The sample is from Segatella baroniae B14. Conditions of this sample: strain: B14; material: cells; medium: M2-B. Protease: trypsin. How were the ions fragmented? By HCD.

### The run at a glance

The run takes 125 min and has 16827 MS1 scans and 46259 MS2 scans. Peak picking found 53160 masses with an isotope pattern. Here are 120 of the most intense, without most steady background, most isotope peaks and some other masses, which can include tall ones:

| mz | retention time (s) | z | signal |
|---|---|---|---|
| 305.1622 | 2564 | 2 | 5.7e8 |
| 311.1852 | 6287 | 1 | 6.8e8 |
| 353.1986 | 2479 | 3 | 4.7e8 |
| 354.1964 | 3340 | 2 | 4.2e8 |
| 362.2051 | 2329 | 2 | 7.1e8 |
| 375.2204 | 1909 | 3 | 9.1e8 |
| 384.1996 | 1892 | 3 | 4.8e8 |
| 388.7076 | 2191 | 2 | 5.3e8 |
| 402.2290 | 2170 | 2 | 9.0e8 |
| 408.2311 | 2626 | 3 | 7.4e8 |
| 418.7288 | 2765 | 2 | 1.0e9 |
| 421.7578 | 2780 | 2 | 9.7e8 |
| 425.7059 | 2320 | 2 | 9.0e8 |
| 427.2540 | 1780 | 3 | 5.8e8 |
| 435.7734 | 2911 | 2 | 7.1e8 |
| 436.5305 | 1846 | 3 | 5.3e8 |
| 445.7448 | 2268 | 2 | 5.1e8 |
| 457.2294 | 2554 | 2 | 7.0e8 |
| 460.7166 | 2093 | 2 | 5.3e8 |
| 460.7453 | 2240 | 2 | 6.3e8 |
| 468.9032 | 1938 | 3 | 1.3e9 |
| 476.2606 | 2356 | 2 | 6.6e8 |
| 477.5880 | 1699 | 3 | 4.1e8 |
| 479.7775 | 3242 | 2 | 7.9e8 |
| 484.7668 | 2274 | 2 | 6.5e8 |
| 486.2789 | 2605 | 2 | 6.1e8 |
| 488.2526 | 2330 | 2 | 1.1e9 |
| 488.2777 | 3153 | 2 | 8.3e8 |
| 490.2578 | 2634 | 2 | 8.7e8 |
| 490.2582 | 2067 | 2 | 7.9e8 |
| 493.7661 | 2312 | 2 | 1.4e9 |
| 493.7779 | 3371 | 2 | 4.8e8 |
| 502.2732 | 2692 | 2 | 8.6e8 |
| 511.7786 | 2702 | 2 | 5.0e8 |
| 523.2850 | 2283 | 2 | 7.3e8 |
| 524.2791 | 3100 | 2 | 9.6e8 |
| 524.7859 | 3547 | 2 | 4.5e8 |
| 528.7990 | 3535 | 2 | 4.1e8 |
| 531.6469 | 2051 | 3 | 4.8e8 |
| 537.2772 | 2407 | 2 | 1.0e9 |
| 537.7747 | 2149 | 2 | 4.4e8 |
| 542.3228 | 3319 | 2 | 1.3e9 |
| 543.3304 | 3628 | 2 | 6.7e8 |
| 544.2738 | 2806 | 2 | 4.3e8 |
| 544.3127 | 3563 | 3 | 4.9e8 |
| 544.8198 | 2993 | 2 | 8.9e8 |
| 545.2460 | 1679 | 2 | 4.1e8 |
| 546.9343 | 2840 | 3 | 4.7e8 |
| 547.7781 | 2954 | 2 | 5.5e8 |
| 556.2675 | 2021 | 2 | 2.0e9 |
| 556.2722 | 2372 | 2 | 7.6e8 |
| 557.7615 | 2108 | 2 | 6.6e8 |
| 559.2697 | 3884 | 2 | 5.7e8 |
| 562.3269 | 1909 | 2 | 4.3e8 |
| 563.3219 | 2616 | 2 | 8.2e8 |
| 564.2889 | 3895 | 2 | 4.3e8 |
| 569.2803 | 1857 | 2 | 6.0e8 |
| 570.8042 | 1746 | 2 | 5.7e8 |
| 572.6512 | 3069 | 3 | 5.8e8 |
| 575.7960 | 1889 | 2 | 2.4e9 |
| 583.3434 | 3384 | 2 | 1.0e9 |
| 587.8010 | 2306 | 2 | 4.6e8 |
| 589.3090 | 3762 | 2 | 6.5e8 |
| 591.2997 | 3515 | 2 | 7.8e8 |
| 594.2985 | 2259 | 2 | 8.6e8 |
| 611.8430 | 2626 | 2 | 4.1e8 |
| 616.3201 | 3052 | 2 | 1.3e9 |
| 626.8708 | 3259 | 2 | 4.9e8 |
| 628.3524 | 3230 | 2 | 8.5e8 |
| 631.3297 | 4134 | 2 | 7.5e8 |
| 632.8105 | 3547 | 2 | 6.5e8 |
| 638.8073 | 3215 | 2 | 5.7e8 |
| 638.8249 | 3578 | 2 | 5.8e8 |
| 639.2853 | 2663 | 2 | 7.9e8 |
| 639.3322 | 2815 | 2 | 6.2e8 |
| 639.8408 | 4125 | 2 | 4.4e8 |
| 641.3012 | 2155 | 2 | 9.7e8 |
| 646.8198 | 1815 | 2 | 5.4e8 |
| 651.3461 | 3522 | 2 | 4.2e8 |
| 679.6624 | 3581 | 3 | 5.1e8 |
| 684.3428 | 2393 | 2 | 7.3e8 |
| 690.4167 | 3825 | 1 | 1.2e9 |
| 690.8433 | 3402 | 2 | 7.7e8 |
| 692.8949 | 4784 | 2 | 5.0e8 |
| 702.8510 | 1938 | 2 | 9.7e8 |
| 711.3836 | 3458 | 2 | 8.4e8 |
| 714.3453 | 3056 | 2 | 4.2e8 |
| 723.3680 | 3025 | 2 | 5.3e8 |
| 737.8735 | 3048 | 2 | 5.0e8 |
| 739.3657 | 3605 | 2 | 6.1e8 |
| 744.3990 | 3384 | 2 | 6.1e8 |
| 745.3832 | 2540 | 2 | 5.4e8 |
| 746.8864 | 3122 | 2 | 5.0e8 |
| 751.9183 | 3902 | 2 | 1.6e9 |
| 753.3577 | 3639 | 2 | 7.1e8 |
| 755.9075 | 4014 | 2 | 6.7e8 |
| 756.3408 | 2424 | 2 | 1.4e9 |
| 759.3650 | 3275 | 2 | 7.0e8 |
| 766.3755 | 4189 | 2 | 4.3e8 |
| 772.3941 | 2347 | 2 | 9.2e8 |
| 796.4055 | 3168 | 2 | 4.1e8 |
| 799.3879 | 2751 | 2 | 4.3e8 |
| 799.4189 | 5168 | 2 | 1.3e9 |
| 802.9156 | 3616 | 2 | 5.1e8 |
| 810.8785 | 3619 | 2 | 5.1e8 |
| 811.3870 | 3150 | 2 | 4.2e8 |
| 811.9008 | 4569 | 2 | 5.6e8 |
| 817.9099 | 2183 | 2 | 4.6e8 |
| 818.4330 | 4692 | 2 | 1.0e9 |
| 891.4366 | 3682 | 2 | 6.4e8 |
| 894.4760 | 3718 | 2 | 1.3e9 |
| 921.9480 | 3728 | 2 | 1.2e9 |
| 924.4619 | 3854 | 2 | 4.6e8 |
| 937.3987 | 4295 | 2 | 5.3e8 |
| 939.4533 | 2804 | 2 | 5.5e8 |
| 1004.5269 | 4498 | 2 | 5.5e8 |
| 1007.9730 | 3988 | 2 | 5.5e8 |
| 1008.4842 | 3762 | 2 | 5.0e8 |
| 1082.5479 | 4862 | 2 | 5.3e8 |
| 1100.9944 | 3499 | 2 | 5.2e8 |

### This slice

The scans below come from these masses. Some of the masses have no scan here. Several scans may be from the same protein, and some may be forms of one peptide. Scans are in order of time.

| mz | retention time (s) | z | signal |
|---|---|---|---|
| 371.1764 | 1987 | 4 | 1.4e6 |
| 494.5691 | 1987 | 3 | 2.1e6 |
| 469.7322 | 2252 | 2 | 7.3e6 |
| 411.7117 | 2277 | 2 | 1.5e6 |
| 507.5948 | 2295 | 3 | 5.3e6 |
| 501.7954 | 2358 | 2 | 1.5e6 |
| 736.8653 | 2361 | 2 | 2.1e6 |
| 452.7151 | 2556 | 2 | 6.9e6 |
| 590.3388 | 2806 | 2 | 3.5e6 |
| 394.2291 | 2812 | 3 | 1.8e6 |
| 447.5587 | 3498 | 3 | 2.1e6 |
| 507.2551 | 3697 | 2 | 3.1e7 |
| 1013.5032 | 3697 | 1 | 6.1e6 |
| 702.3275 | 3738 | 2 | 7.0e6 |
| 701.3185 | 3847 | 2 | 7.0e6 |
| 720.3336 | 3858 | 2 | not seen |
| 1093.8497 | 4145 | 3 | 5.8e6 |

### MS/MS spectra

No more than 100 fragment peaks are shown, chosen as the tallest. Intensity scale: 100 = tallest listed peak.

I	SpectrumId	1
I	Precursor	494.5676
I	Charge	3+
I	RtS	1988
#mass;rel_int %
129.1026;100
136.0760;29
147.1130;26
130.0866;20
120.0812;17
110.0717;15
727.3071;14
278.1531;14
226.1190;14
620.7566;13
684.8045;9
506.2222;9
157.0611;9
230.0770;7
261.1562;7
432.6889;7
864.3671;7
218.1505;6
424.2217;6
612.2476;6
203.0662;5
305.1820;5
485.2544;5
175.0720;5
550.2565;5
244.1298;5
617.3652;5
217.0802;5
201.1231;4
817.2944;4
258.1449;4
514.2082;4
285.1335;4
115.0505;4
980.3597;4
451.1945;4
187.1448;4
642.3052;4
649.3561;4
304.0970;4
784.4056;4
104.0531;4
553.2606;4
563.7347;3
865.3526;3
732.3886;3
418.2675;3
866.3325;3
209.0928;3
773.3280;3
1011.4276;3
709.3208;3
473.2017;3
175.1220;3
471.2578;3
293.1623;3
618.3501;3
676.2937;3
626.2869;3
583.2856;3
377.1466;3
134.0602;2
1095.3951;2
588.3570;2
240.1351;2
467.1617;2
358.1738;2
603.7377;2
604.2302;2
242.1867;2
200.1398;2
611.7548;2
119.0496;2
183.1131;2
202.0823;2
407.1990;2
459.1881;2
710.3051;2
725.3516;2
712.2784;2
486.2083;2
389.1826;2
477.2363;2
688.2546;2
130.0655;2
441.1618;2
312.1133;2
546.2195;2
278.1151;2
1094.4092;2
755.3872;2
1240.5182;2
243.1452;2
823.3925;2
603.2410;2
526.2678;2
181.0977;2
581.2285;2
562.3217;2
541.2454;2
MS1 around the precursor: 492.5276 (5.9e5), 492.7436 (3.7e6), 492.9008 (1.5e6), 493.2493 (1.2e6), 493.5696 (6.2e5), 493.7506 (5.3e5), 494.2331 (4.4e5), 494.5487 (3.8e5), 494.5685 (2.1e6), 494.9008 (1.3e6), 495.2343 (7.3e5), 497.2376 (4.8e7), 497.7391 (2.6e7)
Best match: LKNDFHC(pam)EYNK 90%
From: S-ribosylhomocysteine lyase (luxS, D8DYD4, Segatella baroniae)
Peak identities:
147.1130  y1
261.1562  y2
424.2217  y3
553.2606  y4
727.3071  y5
864.3671  y6
432.6889  y6^2+
1011.4276  y7
506.2222  y7^2+
563.7347  y8^2+
1240.5182  y9
620.7566  y9^2+
684.8045  y10^2+
242.1867  b2
471.2578  b4
755.3872  b6
129.1026  y1-H2O
130.0866  y1-NH3
243.1452  y2-H2O
244.1298  y2-NH3
611.7548  y9-H2O^2+
612.2476  y9-NH3^2+
676.2937  y10-NH3^2+
358.1738  internal-KND
377.1466  internal-NDF
467.1617  internal-C(pam)EY
514.2082  internal-NDFH
110.0717  imm H
120.0812  imm F
136.0760  imm Y

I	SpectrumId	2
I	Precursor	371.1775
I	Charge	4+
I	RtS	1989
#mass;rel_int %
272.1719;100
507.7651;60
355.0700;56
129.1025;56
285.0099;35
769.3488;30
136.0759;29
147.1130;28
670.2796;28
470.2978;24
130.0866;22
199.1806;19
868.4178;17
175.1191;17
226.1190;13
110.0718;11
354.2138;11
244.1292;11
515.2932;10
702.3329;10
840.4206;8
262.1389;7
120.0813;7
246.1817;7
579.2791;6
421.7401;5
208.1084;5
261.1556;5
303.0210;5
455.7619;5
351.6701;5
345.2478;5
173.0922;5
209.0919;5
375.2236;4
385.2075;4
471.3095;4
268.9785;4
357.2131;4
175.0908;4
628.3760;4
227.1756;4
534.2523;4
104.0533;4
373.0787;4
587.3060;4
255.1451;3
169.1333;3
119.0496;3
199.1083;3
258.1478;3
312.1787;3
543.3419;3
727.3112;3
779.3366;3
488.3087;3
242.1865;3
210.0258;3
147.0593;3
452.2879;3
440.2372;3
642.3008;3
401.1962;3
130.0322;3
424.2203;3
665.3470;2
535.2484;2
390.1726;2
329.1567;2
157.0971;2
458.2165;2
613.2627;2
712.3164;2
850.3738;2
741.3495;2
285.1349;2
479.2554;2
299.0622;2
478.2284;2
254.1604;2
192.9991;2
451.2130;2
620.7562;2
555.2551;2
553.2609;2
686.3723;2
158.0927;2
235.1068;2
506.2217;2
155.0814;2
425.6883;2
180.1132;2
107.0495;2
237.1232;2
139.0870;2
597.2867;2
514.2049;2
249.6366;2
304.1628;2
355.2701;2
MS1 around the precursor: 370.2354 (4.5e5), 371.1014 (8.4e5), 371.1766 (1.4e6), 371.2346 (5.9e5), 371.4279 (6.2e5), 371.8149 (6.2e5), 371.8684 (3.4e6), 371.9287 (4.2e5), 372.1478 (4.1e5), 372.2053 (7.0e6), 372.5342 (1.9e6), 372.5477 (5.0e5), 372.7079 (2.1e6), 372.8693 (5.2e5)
Same neutral mass as scan 1, at another charge and at about the same time. The peaks in common include that scan's b2, y1, y2, y3, y4, y5, y7^2+ and y9^2+.
Best match: LKNDFHC(pam)EYNK 75%; alternatively anything else 25%
From: S-ribosylhomocysteine lyase (luxS, D8DYD4, Segatella baroniae), if the peptide is right
Peak identities:
147.1130  y1
261.1556  y2
424.2203  y3
553.2609  y4
727.3112  y5
506.2217  y7^2+
620.7562  y9^2+
242.1865  b2
129.1025  y1-H2O
130.0866  y1-NH3
244.1292  y2-NH3
535.2484  y4-H2O
741.3495  p^2+
110.0718  imm H
120.0813  imm F
136.0759  imm Y

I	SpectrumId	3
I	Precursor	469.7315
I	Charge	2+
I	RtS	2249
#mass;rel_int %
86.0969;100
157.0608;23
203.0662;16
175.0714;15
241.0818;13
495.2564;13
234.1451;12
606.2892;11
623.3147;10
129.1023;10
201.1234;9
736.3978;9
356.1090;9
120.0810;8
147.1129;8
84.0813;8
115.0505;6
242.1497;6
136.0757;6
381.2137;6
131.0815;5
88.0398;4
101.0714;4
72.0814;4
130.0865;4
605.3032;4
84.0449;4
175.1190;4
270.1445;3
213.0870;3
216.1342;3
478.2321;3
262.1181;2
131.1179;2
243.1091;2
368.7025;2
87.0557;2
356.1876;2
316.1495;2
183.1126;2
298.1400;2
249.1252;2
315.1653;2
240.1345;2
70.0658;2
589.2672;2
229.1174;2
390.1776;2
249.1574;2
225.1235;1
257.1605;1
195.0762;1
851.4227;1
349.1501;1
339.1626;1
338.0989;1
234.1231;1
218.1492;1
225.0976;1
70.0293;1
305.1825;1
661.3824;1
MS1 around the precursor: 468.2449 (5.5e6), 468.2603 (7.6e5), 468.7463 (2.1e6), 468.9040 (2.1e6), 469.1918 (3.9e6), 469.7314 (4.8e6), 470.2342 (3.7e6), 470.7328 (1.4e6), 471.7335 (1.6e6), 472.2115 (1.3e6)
Best match: SDLQNFSK 99%
From: Putative TonB dependent receptor (PBR_1641, D8DVN3, Segatella baroniae)
Peak identities:
147.1129  y1
234.1451  y2
381.2137  y3
495.2564  y4
623.3147  y5
736.3978  y6
368.7025  y6^2+
851.4227  y7
203.0662  b2
316.1495  b3
129.1023  y1-H2O
130.0865  y1-NH3
216.1342  y2-H2O
478.2321  y4-NH3
605.3032  y5-H2O
606.2892  y5-NH3
298.1400  b3-H2O
175.0714  a2
201.1234  internal-DL-CO
229.1174  internal-DL
234.1231  internal-NF-CO
242.1497  internal-LQ
243.1091  internal-QN
262.1181  internal-NF
349.1501  internal-NFS
390.1776  internal-QNF
84.0449  imm Q-NH3
84.0813  imm K-NH3
86.0969  imm L/I
87.0557  imm N
88.0398  imm D
101.0714  imm Q
120.0810  imm F

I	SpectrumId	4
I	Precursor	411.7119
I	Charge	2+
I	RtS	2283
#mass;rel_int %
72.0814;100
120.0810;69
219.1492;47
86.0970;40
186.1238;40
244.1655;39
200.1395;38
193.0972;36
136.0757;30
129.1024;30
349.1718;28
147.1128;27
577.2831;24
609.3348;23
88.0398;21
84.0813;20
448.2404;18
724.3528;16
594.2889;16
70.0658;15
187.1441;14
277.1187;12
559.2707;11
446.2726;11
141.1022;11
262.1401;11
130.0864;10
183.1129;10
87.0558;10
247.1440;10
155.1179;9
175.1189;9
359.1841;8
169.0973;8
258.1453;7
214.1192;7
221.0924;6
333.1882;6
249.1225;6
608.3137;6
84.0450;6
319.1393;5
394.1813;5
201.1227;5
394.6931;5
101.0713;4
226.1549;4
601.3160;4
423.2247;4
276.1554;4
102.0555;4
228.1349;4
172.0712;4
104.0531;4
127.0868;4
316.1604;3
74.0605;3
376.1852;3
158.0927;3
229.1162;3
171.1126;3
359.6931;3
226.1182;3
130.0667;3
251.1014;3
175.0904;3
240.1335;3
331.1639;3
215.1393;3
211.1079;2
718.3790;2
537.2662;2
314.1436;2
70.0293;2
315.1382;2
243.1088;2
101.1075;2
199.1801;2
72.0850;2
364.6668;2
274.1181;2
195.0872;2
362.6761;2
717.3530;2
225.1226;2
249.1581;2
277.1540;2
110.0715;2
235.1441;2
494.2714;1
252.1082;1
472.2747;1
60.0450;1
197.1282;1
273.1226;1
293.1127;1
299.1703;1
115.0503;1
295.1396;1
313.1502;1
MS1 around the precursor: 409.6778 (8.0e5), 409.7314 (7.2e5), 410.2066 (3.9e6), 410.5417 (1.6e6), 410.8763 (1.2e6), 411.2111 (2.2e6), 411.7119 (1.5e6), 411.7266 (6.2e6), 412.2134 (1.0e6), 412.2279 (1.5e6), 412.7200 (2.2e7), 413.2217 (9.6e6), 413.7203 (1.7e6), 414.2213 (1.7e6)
Best match: NIGNFEK isolated at M+1 80%; alternatively anything else 20%
From: Putative TonB dependent receptor (PBR_1641, D8DVN3, Segatella baroniae), if the peptide is right
Peak identities:
147.1128  y1
276.1554  y2
423.2247  y3
537.2662  y4
594.2889  y5
228.1349  b2
129.1024  y1-H2O
130.0864  y1-NH3
258.1453  y2-H2O
211.1079  b2-NH3
87.0558  a1
200.1395  a2
319.1393  internal-GNF
84.0450  imm E-H2O
84.0813  imm K-NH3
86.0970  imm L/I
101.1075  imm K
102.0555  imm E
120.0810  imm F

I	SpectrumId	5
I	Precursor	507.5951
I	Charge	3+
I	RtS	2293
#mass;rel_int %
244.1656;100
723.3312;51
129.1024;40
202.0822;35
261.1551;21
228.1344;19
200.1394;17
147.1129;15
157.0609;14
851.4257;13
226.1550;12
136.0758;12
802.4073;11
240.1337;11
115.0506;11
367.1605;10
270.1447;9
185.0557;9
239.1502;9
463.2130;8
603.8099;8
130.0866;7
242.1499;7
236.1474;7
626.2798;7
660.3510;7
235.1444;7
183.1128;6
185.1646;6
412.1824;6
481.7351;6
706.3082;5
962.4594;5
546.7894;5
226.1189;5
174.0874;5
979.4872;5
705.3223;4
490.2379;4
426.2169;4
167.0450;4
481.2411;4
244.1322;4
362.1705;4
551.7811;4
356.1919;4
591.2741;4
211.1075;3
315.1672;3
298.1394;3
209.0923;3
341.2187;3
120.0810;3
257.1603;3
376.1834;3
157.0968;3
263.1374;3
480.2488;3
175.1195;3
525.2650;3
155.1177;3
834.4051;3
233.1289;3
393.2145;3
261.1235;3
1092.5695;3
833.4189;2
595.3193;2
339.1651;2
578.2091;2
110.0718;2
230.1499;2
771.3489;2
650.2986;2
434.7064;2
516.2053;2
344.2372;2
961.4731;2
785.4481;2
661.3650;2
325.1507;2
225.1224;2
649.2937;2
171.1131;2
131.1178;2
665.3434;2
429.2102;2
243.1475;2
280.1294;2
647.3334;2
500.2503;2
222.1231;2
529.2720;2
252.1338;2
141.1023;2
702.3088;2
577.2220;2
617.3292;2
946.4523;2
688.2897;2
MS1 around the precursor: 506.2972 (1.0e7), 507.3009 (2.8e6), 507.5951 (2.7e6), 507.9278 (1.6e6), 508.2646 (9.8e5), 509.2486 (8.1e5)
Best match: SNLNIQKPYSDNK 99%
From: Putative TonB dependent receptor (PBR_1641, D8DVN3, Segatella baroniae)
Peak identities:
147.1129  y1
261.1551  y2
376.1834  y3
463.2130  y4
626.2798  y5
723.3312  y6
362.1705  y6^2+
851.4257  y7
426.2169  y7^2+
979.4872  y8
1092.5695  y9
546.7894  y9^2+
603.8099  y10^2+
660.3510  y11^2+
202.0822  b2
315.1672  b3
429.2102  b4
129.1024  y1-H2O
130.0866  y1-NH3
243.1475  y2-H2O
244.1322  y2-NH3
705.3223  y6-H2O
706.3082  y6-NH3
833.4189  y7-H2O
834.4051  y7-NH3
961.4731  y8-H2O
962.4594  y8-NH3
481.2411  y8-H2O^2+
481.7351  y8-NH3^2+
185.0557  b2-NH3
298.1394  b3-NH3
412.1824  b4-NH3
525.2650  b5-NH3
174.0874  a2
200.1394  internal-NL-CO
226.1550  internal-KP
228.1344  internal-NL
233.1289  internal-PY-CO
242.1499  internal-IQ
257.1603  internal-QK
261.1235  internal-PY
341.2187  internal-LNI
356.1919  internal-NIQ
577.2220  internal-PYSDN
136.0758  imm Y

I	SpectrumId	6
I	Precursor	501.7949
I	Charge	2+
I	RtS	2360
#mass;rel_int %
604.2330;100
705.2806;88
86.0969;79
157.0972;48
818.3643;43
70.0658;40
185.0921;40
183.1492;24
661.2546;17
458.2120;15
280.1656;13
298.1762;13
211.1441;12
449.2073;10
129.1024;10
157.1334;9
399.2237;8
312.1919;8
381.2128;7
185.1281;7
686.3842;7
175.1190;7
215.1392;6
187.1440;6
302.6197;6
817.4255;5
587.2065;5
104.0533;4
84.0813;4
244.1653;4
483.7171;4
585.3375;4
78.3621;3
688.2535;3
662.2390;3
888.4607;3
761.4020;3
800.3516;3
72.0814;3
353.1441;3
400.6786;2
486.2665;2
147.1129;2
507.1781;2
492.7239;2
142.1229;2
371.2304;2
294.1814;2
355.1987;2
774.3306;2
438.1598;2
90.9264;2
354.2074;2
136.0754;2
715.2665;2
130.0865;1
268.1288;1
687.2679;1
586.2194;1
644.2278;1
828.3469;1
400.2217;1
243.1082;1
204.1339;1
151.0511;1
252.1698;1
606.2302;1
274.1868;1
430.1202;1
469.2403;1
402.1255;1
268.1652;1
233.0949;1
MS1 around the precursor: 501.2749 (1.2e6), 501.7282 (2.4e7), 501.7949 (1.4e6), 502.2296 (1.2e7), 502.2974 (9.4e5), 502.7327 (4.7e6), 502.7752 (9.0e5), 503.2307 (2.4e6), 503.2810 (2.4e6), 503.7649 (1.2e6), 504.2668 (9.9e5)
Best match: not identified
Seems to contain ions of: IAMTVNQPK (2+, m/z 501.28): y1 147.1129, b2 185.1281, y2 244.1653, y4 486.2665, y5 585.3375, y6 686.3842, y7 817.4255, y8 888.4607

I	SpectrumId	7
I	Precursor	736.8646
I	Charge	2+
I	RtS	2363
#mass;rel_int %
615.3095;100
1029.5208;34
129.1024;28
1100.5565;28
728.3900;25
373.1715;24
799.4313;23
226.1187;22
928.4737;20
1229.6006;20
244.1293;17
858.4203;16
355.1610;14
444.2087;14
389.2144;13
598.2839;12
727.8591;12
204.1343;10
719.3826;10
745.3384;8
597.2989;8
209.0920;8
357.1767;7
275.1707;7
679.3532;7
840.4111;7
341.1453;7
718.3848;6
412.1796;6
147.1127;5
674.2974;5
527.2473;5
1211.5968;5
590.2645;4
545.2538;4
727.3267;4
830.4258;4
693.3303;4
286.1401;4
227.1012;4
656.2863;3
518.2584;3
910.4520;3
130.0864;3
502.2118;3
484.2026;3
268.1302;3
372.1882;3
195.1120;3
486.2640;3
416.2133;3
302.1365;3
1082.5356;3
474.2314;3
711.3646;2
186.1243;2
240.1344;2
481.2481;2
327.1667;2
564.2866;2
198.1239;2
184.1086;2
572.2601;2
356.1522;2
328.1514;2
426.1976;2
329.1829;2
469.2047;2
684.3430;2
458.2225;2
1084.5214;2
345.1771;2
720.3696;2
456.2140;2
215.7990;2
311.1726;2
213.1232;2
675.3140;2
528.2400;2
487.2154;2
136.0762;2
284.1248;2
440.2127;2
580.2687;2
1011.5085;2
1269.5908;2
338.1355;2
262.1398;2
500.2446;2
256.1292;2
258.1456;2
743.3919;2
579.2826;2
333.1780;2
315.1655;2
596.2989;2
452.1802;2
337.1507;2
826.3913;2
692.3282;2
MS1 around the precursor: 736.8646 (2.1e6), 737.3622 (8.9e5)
Best match: none found

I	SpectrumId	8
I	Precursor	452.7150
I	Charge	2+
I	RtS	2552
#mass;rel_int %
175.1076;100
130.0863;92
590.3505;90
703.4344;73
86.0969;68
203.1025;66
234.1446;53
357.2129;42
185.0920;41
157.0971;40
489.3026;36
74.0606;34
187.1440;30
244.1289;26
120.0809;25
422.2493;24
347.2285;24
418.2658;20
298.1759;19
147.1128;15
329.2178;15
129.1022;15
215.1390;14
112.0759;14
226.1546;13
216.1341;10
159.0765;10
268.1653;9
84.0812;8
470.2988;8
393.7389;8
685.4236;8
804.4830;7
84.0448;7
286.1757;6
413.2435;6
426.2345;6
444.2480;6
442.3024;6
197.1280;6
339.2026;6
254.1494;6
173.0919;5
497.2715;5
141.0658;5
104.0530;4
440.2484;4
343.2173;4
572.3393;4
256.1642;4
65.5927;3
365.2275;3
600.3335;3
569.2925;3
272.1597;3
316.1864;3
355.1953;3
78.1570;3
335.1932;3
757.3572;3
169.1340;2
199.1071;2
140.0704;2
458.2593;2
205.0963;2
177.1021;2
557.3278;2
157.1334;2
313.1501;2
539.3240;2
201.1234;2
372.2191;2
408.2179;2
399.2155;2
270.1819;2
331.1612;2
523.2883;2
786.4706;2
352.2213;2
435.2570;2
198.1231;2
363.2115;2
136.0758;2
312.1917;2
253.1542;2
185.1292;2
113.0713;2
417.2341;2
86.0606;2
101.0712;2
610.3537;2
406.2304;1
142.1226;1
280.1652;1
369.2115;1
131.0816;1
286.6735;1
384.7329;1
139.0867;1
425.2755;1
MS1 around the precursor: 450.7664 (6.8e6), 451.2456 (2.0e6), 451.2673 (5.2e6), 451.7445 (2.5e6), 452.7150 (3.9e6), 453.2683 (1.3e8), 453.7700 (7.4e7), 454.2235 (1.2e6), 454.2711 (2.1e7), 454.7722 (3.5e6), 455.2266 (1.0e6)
Best match: FGMYATSK 99%
From: Putative TonB dependent receptor (PBR_1641, D8DVN3, Segatella baroniae)
Peak identities:
147.1128  y1
234.1446  y2
335.1932  y3
406.2304  y4
569.2925  y5
757.3572  y7
205.0963  b2
129.1022  y1-H2O
130.0863  y1-NH3
216.1341  y2-H2O
177.1021  a2
74.0606  imm T
84.0812  imm K-NH3
104.0530  imm M
120.0809  imm F
136.0758  imm Y
Probably co-isolated: TTLTAAISK (2+, m/z 453.27): b2 203.1025, b3 316.1864, y3 347.2285, b4 417.2341, y4 418.2658, y5 489.3026, y6 590.3505, y7 703.4344, y8 804.4830

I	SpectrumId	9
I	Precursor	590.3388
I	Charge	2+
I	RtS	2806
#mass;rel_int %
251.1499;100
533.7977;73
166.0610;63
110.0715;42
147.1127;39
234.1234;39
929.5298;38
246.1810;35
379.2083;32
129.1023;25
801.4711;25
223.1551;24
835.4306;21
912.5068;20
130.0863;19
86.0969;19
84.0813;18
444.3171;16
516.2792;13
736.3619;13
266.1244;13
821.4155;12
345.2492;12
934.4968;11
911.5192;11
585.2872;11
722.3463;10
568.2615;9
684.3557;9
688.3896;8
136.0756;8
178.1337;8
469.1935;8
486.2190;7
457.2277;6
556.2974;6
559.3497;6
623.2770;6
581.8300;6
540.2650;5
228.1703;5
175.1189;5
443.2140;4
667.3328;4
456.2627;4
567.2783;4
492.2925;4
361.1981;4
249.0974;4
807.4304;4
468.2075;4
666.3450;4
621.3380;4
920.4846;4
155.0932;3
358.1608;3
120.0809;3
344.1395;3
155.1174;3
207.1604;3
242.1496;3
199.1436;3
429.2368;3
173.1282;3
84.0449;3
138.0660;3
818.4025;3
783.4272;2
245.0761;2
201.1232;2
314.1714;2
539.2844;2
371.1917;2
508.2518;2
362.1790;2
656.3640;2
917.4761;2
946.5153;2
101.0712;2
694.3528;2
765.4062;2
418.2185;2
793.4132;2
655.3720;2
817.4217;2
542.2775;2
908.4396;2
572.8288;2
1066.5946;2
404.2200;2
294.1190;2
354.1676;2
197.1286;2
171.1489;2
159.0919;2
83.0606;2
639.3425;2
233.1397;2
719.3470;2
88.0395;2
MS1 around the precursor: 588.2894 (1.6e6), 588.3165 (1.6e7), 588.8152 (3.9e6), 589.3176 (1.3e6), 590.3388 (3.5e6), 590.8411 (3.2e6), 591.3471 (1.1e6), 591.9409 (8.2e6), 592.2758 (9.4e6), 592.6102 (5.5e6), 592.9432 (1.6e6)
Best match: IHQLEDVVVK 99%
From: Putative TonB dependent receptor (PBR_1641, D8DVN3, Segatella baroniae)
Peak identities:
147.1127  y1
246.1810  y2
345.2492  y3
444.3171  y4
559.3497  y5
688.3896  y6
801.4711  y7
929.5298  y8
1066.5946  y9
533.7977  y9^2+
251.1499  b2
379.2083  b3
492.2925  b4
621.3380  b5
736.3619  b6
835.4306  b7
418.2185  b7^2+
934.4968  b8
129.1023  y1-H2O
130.0863  y1-NH3
228.1703  y2-H2O
911.5192  y8-H2O
912.5068  y8-NH3
456.2627  y8-H2O^2+
233.1397  b2-H2O
361.1981  b3-H2O
362.1790  b3-NH3
817.4217  b7-H2O
818.4025  b7-NH3
917.4761  b8-NH3
223.1551  a2
807.4304  a7
581.8300  p-NH3^2+
171.1489  internal-VV-CO
199.1436  internal-VV
242.1496  internal-QL
245.0761  internal-ED
266.1244  internal-HQ
314.1714  internal-DVV
358.1608  internal-LED
371.1917  internal-QLE
443.2140  internal-EDVV
457.2277  internal-LEDV
486.2190  internal-QLED
508.2518  internal-HQLE
84.0449  imm E-H2O
84.0813  imm K-NH3
86.0969  imm L/I
88.0395  imm D
101.0712  imm Q
110.0715  imm H

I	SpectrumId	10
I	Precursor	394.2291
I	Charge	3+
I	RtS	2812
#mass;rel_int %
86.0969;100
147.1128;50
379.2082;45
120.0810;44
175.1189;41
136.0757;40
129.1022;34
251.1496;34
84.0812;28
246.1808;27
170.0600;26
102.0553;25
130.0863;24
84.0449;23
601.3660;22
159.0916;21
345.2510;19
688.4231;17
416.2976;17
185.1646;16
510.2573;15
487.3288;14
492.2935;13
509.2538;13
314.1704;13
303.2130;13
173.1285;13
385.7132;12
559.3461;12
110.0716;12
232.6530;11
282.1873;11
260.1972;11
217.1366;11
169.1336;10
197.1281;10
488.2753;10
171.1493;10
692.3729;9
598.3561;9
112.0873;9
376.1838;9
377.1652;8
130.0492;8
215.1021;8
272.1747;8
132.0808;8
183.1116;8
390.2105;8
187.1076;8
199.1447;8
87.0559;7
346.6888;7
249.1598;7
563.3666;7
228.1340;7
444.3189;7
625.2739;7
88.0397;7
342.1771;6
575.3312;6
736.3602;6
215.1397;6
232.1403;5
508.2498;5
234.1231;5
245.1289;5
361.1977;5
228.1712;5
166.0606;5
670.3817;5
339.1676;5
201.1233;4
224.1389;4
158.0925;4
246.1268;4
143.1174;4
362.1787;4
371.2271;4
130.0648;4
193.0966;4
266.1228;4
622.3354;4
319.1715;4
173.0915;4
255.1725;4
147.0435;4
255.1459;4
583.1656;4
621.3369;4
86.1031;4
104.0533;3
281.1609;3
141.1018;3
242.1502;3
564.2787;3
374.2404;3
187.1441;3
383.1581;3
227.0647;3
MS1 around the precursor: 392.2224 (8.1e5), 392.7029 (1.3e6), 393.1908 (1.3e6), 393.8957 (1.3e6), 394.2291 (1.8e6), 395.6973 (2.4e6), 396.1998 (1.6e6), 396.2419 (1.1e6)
Best match: IHQLEDVVVK isolated at M+1 99%
From: Putative TonB dependent receptor (PBR_1641, D8DVN3, Segatella baroniae)
Peak identities:
147.1128  y1
246.1808  y2
345.2510  y3
173.1285  y3^2+
444.3189  y4
559.3461  y5
251.1496  b2
379.2082  b3
492.2935  b4
621.3369  b5
736.3602  b6
129.1022  y1-H2O
130.0863  y1-NH3
228.1712  y2-H2O
670.3817  y6-H2O
361.1977  b3-H2O
362.1787  b3-NH3
314.1704  internal-DVV
508.2498  internal-HQLE
84.0449  imm E-H2O
84.0812  imm K-NH3
86.0969  imm L/I
88.0397  imm D
102.0553  imm E
110.0716  imm H
509.2538  internal-HQLE isotope
622.3354  b5 isotope

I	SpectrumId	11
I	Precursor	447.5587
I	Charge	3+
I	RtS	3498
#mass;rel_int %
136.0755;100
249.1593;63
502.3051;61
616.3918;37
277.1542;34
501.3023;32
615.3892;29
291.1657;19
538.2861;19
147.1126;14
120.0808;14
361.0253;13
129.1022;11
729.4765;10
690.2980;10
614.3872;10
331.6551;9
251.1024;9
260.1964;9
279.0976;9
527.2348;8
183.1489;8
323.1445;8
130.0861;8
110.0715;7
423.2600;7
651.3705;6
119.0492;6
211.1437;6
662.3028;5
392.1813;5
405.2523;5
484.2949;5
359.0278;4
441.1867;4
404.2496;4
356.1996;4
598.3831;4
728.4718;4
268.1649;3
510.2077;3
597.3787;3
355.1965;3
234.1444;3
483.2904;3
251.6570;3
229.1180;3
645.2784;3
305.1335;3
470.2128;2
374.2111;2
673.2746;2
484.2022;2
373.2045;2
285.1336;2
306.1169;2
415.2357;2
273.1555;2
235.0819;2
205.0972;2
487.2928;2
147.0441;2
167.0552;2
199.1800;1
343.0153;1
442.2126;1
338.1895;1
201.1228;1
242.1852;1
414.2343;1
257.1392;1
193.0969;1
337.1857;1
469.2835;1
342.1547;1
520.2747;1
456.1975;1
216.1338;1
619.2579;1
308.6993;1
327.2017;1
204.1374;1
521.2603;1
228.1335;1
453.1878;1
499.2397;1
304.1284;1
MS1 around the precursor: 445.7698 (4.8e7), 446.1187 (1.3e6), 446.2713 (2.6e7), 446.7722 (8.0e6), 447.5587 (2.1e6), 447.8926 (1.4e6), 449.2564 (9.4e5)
Best match: ANHFGYIDYIK 99%
From: Putative TonB dependent receptor (PBR_1641, D8DVN3, Segatella baroniae)
Peak identities:
147.1126  y1
260.1964  y2
423.2600  y3
538.2861  y4
651.3705  y5
323.1445  b3
470.2128  b4
527.2348  b5
690.2980  b6
129.1022  y1-H2O
130.0861  y1-NH3
242.1852  y2-H2O
520.2747  y4-H2O
521.2603  y4-NH3
305.1335  b3-H2O
306.1169  b3-NH3
453.1878  b4-NH3
510.2077  b5-NH3
673.2746  b6-NH3
499.2397  a5
662.3028  a6
342.1547  internal-HFG
392.1813  internal-YID
456.1975  internal-NHFG
110.0715  imm H
120.0808  imm F
136.0755  imm Y

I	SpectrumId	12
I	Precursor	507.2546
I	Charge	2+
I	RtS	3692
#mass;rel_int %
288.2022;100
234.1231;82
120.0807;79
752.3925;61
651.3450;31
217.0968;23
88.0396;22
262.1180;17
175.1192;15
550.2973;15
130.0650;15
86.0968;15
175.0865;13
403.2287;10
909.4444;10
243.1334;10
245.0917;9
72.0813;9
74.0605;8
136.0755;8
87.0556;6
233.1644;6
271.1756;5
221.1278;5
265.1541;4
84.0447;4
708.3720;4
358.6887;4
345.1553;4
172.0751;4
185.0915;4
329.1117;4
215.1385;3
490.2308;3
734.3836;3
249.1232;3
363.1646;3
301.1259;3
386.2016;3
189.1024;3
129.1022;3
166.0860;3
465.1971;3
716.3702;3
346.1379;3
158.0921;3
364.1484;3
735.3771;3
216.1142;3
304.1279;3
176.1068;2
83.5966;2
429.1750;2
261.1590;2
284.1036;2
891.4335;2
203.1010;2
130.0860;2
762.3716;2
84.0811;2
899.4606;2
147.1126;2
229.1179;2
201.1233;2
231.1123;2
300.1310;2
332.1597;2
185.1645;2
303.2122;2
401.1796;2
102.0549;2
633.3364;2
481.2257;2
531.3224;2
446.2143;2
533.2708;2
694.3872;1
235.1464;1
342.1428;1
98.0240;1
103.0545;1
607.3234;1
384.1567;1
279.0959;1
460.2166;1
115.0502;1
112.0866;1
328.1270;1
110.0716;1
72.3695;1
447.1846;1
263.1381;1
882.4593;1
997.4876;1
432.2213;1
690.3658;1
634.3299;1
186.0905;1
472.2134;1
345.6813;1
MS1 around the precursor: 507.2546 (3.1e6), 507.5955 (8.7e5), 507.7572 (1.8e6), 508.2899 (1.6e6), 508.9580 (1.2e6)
Best match: NFTTFDLR 99%
From: S-ribosylhomocysteine lyase (luxS, D8DYD4, Segatella baroniae)
Peak identities:
175.1192  y1
288.2022  y2
403.2287  y3
550.2973  y4
651.3450  y5
752.3925  y6
899.4606  y7
262.1180  b2
363.1646  b3
158.0921  y1-NH3
271.1756  y2-NH3
386.2016  y3-NH3
533.2708  y4-NH3
633.3364  y5-H2O
734.3836  y6-H2O
245.0917  b2-NH3
345.1553  b3-H2O
346.1379  b3-NH3
447.1846  b4-NH3
87.0556  a1
234.1231  a2
185.0915  internal-TT-H2O
201.1233  internal-DL-CO
203.1010  internal-TT
221.1278  internal-FT-CO
229.1179  internal-DL
231.1123  internal-FT-H2O
249.1232  internal-FT
364.1484  internal-TFD
465.1971  internal-TTFD
74.0605  imm T
86.0968  imm L/I
88.0396  imm D
112.0866  imm R-NH3
120.0807  imm F

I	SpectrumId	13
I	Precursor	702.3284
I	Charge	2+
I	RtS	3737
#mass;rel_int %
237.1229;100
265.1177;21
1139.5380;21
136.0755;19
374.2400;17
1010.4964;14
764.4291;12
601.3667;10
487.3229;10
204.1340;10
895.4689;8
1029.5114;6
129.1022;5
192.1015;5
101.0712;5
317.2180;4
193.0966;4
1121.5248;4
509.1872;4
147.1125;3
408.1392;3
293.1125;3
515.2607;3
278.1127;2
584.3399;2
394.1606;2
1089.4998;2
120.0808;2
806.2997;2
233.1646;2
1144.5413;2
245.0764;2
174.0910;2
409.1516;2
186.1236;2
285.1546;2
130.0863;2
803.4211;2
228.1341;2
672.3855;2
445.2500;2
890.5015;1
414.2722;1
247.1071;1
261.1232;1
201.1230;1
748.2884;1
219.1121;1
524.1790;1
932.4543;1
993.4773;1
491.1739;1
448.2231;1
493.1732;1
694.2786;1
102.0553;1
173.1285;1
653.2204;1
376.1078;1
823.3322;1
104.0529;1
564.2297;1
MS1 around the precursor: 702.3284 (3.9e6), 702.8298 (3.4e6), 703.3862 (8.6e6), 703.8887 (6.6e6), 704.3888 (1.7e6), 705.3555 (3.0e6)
Best match: TYEDMYNLGLGK 99%
From: Putative TonB dependent receptor (PBR_1641, D8DVN3, Segatella baroniae)
Peak identities:
147.1125  y1
204.1340  y2
317.2180  y3
374.2400  y4
487.3229  y5
601.3667  y6
764.4291  y7
895.4689  y8
1010.4964  y9
1139.5380  y10
265.1177  b2
394.1606  b3
509.1872  b4
129.1022  y1-H2O
130.0863  y1-NH3
186.1236  y2-H2O
584.3399  y6-NH3
993.4773  y9-NH3
1121.5248  y10-H2O
247.1071  b2-H2O
491.1739  b4-H2O
237.1229  a2
228.1341  internal-NL
245.0764  internal-ED
278.1127  internal-YN
285.1546  internal-NLG
293.1125  internal-YE
408.1392  internal-YED
409.1516  internal-MYN
524.1790  internal-DMYN
102.0553  imm E
104.0529  imm M
136.0755  imm Y

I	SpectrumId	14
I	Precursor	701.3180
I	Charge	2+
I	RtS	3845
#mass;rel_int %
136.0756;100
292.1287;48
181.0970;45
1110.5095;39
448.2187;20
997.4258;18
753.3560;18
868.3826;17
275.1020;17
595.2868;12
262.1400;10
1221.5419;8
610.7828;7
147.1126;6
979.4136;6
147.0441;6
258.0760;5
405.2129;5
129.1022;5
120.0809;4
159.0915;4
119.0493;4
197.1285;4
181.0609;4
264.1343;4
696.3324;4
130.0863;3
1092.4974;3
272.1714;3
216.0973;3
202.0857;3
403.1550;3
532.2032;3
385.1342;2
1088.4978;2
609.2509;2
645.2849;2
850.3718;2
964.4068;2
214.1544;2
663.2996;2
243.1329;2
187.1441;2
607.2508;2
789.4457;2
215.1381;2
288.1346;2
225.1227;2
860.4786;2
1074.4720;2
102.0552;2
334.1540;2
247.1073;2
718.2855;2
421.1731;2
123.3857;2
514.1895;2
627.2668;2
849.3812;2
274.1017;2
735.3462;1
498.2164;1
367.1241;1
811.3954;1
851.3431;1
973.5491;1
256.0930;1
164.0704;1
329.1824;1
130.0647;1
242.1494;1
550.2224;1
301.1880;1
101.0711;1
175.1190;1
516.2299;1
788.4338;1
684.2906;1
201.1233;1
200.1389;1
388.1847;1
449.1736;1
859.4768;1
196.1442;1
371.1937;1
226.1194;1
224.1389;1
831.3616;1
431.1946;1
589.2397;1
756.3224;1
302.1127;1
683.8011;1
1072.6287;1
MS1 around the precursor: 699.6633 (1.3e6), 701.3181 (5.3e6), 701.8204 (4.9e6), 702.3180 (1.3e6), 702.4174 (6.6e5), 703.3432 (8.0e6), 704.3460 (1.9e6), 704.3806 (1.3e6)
Best match: YQLEDGTFWDK 99%
From: Putative TonB dependent receptor (PBR_1641, D8DVN3, Segatella baroniae)
Peak identities:
147.1126  y1
262.1400  y2
448.2187  y3
595.2868  y4
696.3324  y5
753.3560  y6
868.3826  y7
997.4258  y8
1110.5095  y9
292.1287  b2
405.2129  b3
129.1022  y1-H2O
130.0863  y1-NH3
431.1946  y3-NH3
735.3462  y6-H2O
850.3718  y7-H2O
979.4136  y8-H2O
1092.4974  y9-H2O
1221.5419  y10-NH3
610.7828  y10-H2O^2+
275.1020  b2-NH3
388.1847  b3-NH3
264.1343  a2
214.1544  internal-QL-CO
215.1381  internal-LE-CO
225.1227  internal-LE-H2O
242.1494  internal-QL
243.1329  internal-LE
256.0930  internal-DGT-H2O
274.1017  internal-DGT
302.1127  internal-WD
334.1540  internal-FW
371.1937  internal-QLE
421.1731  internal-DGTF
101.0711  imm Q
102.0552  imm E
120.0809  imm F
136.0756  imm Y
159.0915  imm W

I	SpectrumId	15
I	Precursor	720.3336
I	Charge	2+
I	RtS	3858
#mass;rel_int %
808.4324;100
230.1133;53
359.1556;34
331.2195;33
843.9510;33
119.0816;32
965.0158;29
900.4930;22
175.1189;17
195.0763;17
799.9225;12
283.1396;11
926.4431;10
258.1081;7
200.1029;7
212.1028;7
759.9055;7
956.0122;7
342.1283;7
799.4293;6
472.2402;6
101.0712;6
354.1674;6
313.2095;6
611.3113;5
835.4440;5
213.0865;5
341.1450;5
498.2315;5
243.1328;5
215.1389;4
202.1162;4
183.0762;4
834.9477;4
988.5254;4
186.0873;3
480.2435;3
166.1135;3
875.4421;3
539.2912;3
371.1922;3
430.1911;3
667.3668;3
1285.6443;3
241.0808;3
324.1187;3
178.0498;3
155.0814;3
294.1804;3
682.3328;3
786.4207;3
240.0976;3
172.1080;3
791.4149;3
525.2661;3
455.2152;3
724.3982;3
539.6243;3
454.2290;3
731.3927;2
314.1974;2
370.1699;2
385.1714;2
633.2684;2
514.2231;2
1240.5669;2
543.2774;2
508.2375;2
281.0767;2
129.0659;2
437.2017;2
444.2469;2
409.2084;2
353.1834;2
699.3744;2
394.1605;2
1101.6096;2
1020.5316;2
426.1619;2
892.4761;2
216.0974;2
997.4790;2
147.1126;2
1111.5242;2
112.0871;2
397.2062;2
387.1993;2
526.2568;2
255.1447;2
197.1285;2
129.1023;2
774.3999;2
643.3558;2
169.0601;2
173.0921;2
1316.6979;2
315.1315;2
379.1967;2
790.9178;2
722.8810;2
Best match: AQENAPFAMADFK 90%
From: Putative TonB dependent receptor (PBR_1641, D8DVN3, Segatella baroniae)
Peak identities:
147.1126  y1
294.1804  y2
409.2084  y3
480.2435  y4
926.4431  y8
997.4790  y9
1111.5242  y10
1240.5669  y11
200.1029  b2
514.2231  b5
129.1023  y1-H2O
455.2152  y8-NH3^2+
183.0762  b2-NH3
426.1619  b4-NH3
172.1080  a2
101.0712  imm Q
Probably co-isolated: TQELAPGQSQILTMTIDRR (3+, m/z 720.05): y1 175.1189, b2 230.1133, y2 331.2195, b3 359.1556, b4 472.2402, b5 543.2774, y6 791.4149

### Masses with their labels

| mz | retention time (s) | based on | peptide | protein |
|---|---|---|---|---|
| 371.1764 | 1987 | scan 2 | LKNDFHC(pam)EYNK (uncertain) | luxS, if the peptide is right |
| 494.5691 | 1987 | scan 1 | LKNDFHC(pam)EYNK | luxS |
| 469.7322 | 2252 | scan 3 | SDLQNFSK | Putative TonB dependent receptor (D8DVN3) |
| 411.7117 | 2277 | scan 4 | NIGNFEK isolated at M+1 (uncertain) | Putative TonB dependent receptor (D8DVN3), if the peptide is right |
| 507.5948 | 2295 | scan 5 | SNLNIQKPYSDNK | Putative TonB dependent receptor (D8DVN3) |
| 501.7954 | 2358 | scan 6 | no label | - |
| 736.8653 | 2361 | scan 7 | no label | - |
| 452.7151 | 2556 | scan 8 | FGMYATSK | Putative TonB dependent receptor (D8DVN3) |
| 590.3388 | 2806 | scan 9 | IHQLEDVVVK | Putative TonB dependent receptor (D8DVN3) |
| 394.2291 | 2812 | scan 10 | IHQLEDVVVK isolated at M+1 | Putative TonB dependent receptor (D8DVN3) |
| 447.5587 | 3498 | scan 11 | ANHFGYIDYIK | Putative TonB dependent receptor (D8DVN3) |
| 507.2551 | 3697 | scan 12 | NFTTFDLR | luxS |
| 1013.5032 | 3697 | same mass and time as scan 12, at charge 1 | NFTTFDLR | luxS |
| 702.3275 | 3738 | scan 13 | TYEDMYNLGLGK | Putative TonB dependent receptor (D8DVN3) |
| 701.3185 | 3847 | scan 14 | YQLEDGTFWDK | Putative TonB dependent receptor (D8DVN3) |
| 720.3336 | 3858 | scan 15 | AQENAPFAMADFK | Putative TonB dependent receptor (D8DVN3) |
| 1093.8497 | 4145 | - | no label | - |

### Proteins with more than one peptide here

- Scans 1 and 12: 2 peptides of S-ribosylhomocysteine lyase (luxS, D8DYD4, Segatella baroniae). These scans cover residues 26-33 and 140-150 of its 164 residues. Scan 2 may belong here too.
- Scans 3, 5, 8, 9, 10, 11, 13, 14 and 15: 8 peptides of Putative TonB dependent receptor (PBR_1641, D8DVN3, Segatella baroniae). These scans cover residues 28-37, 41-53, 55-62, 267-278, 299-309, 358-365, 413-423 and 426-438 of its 786 residues. Scan 4 may belong here too.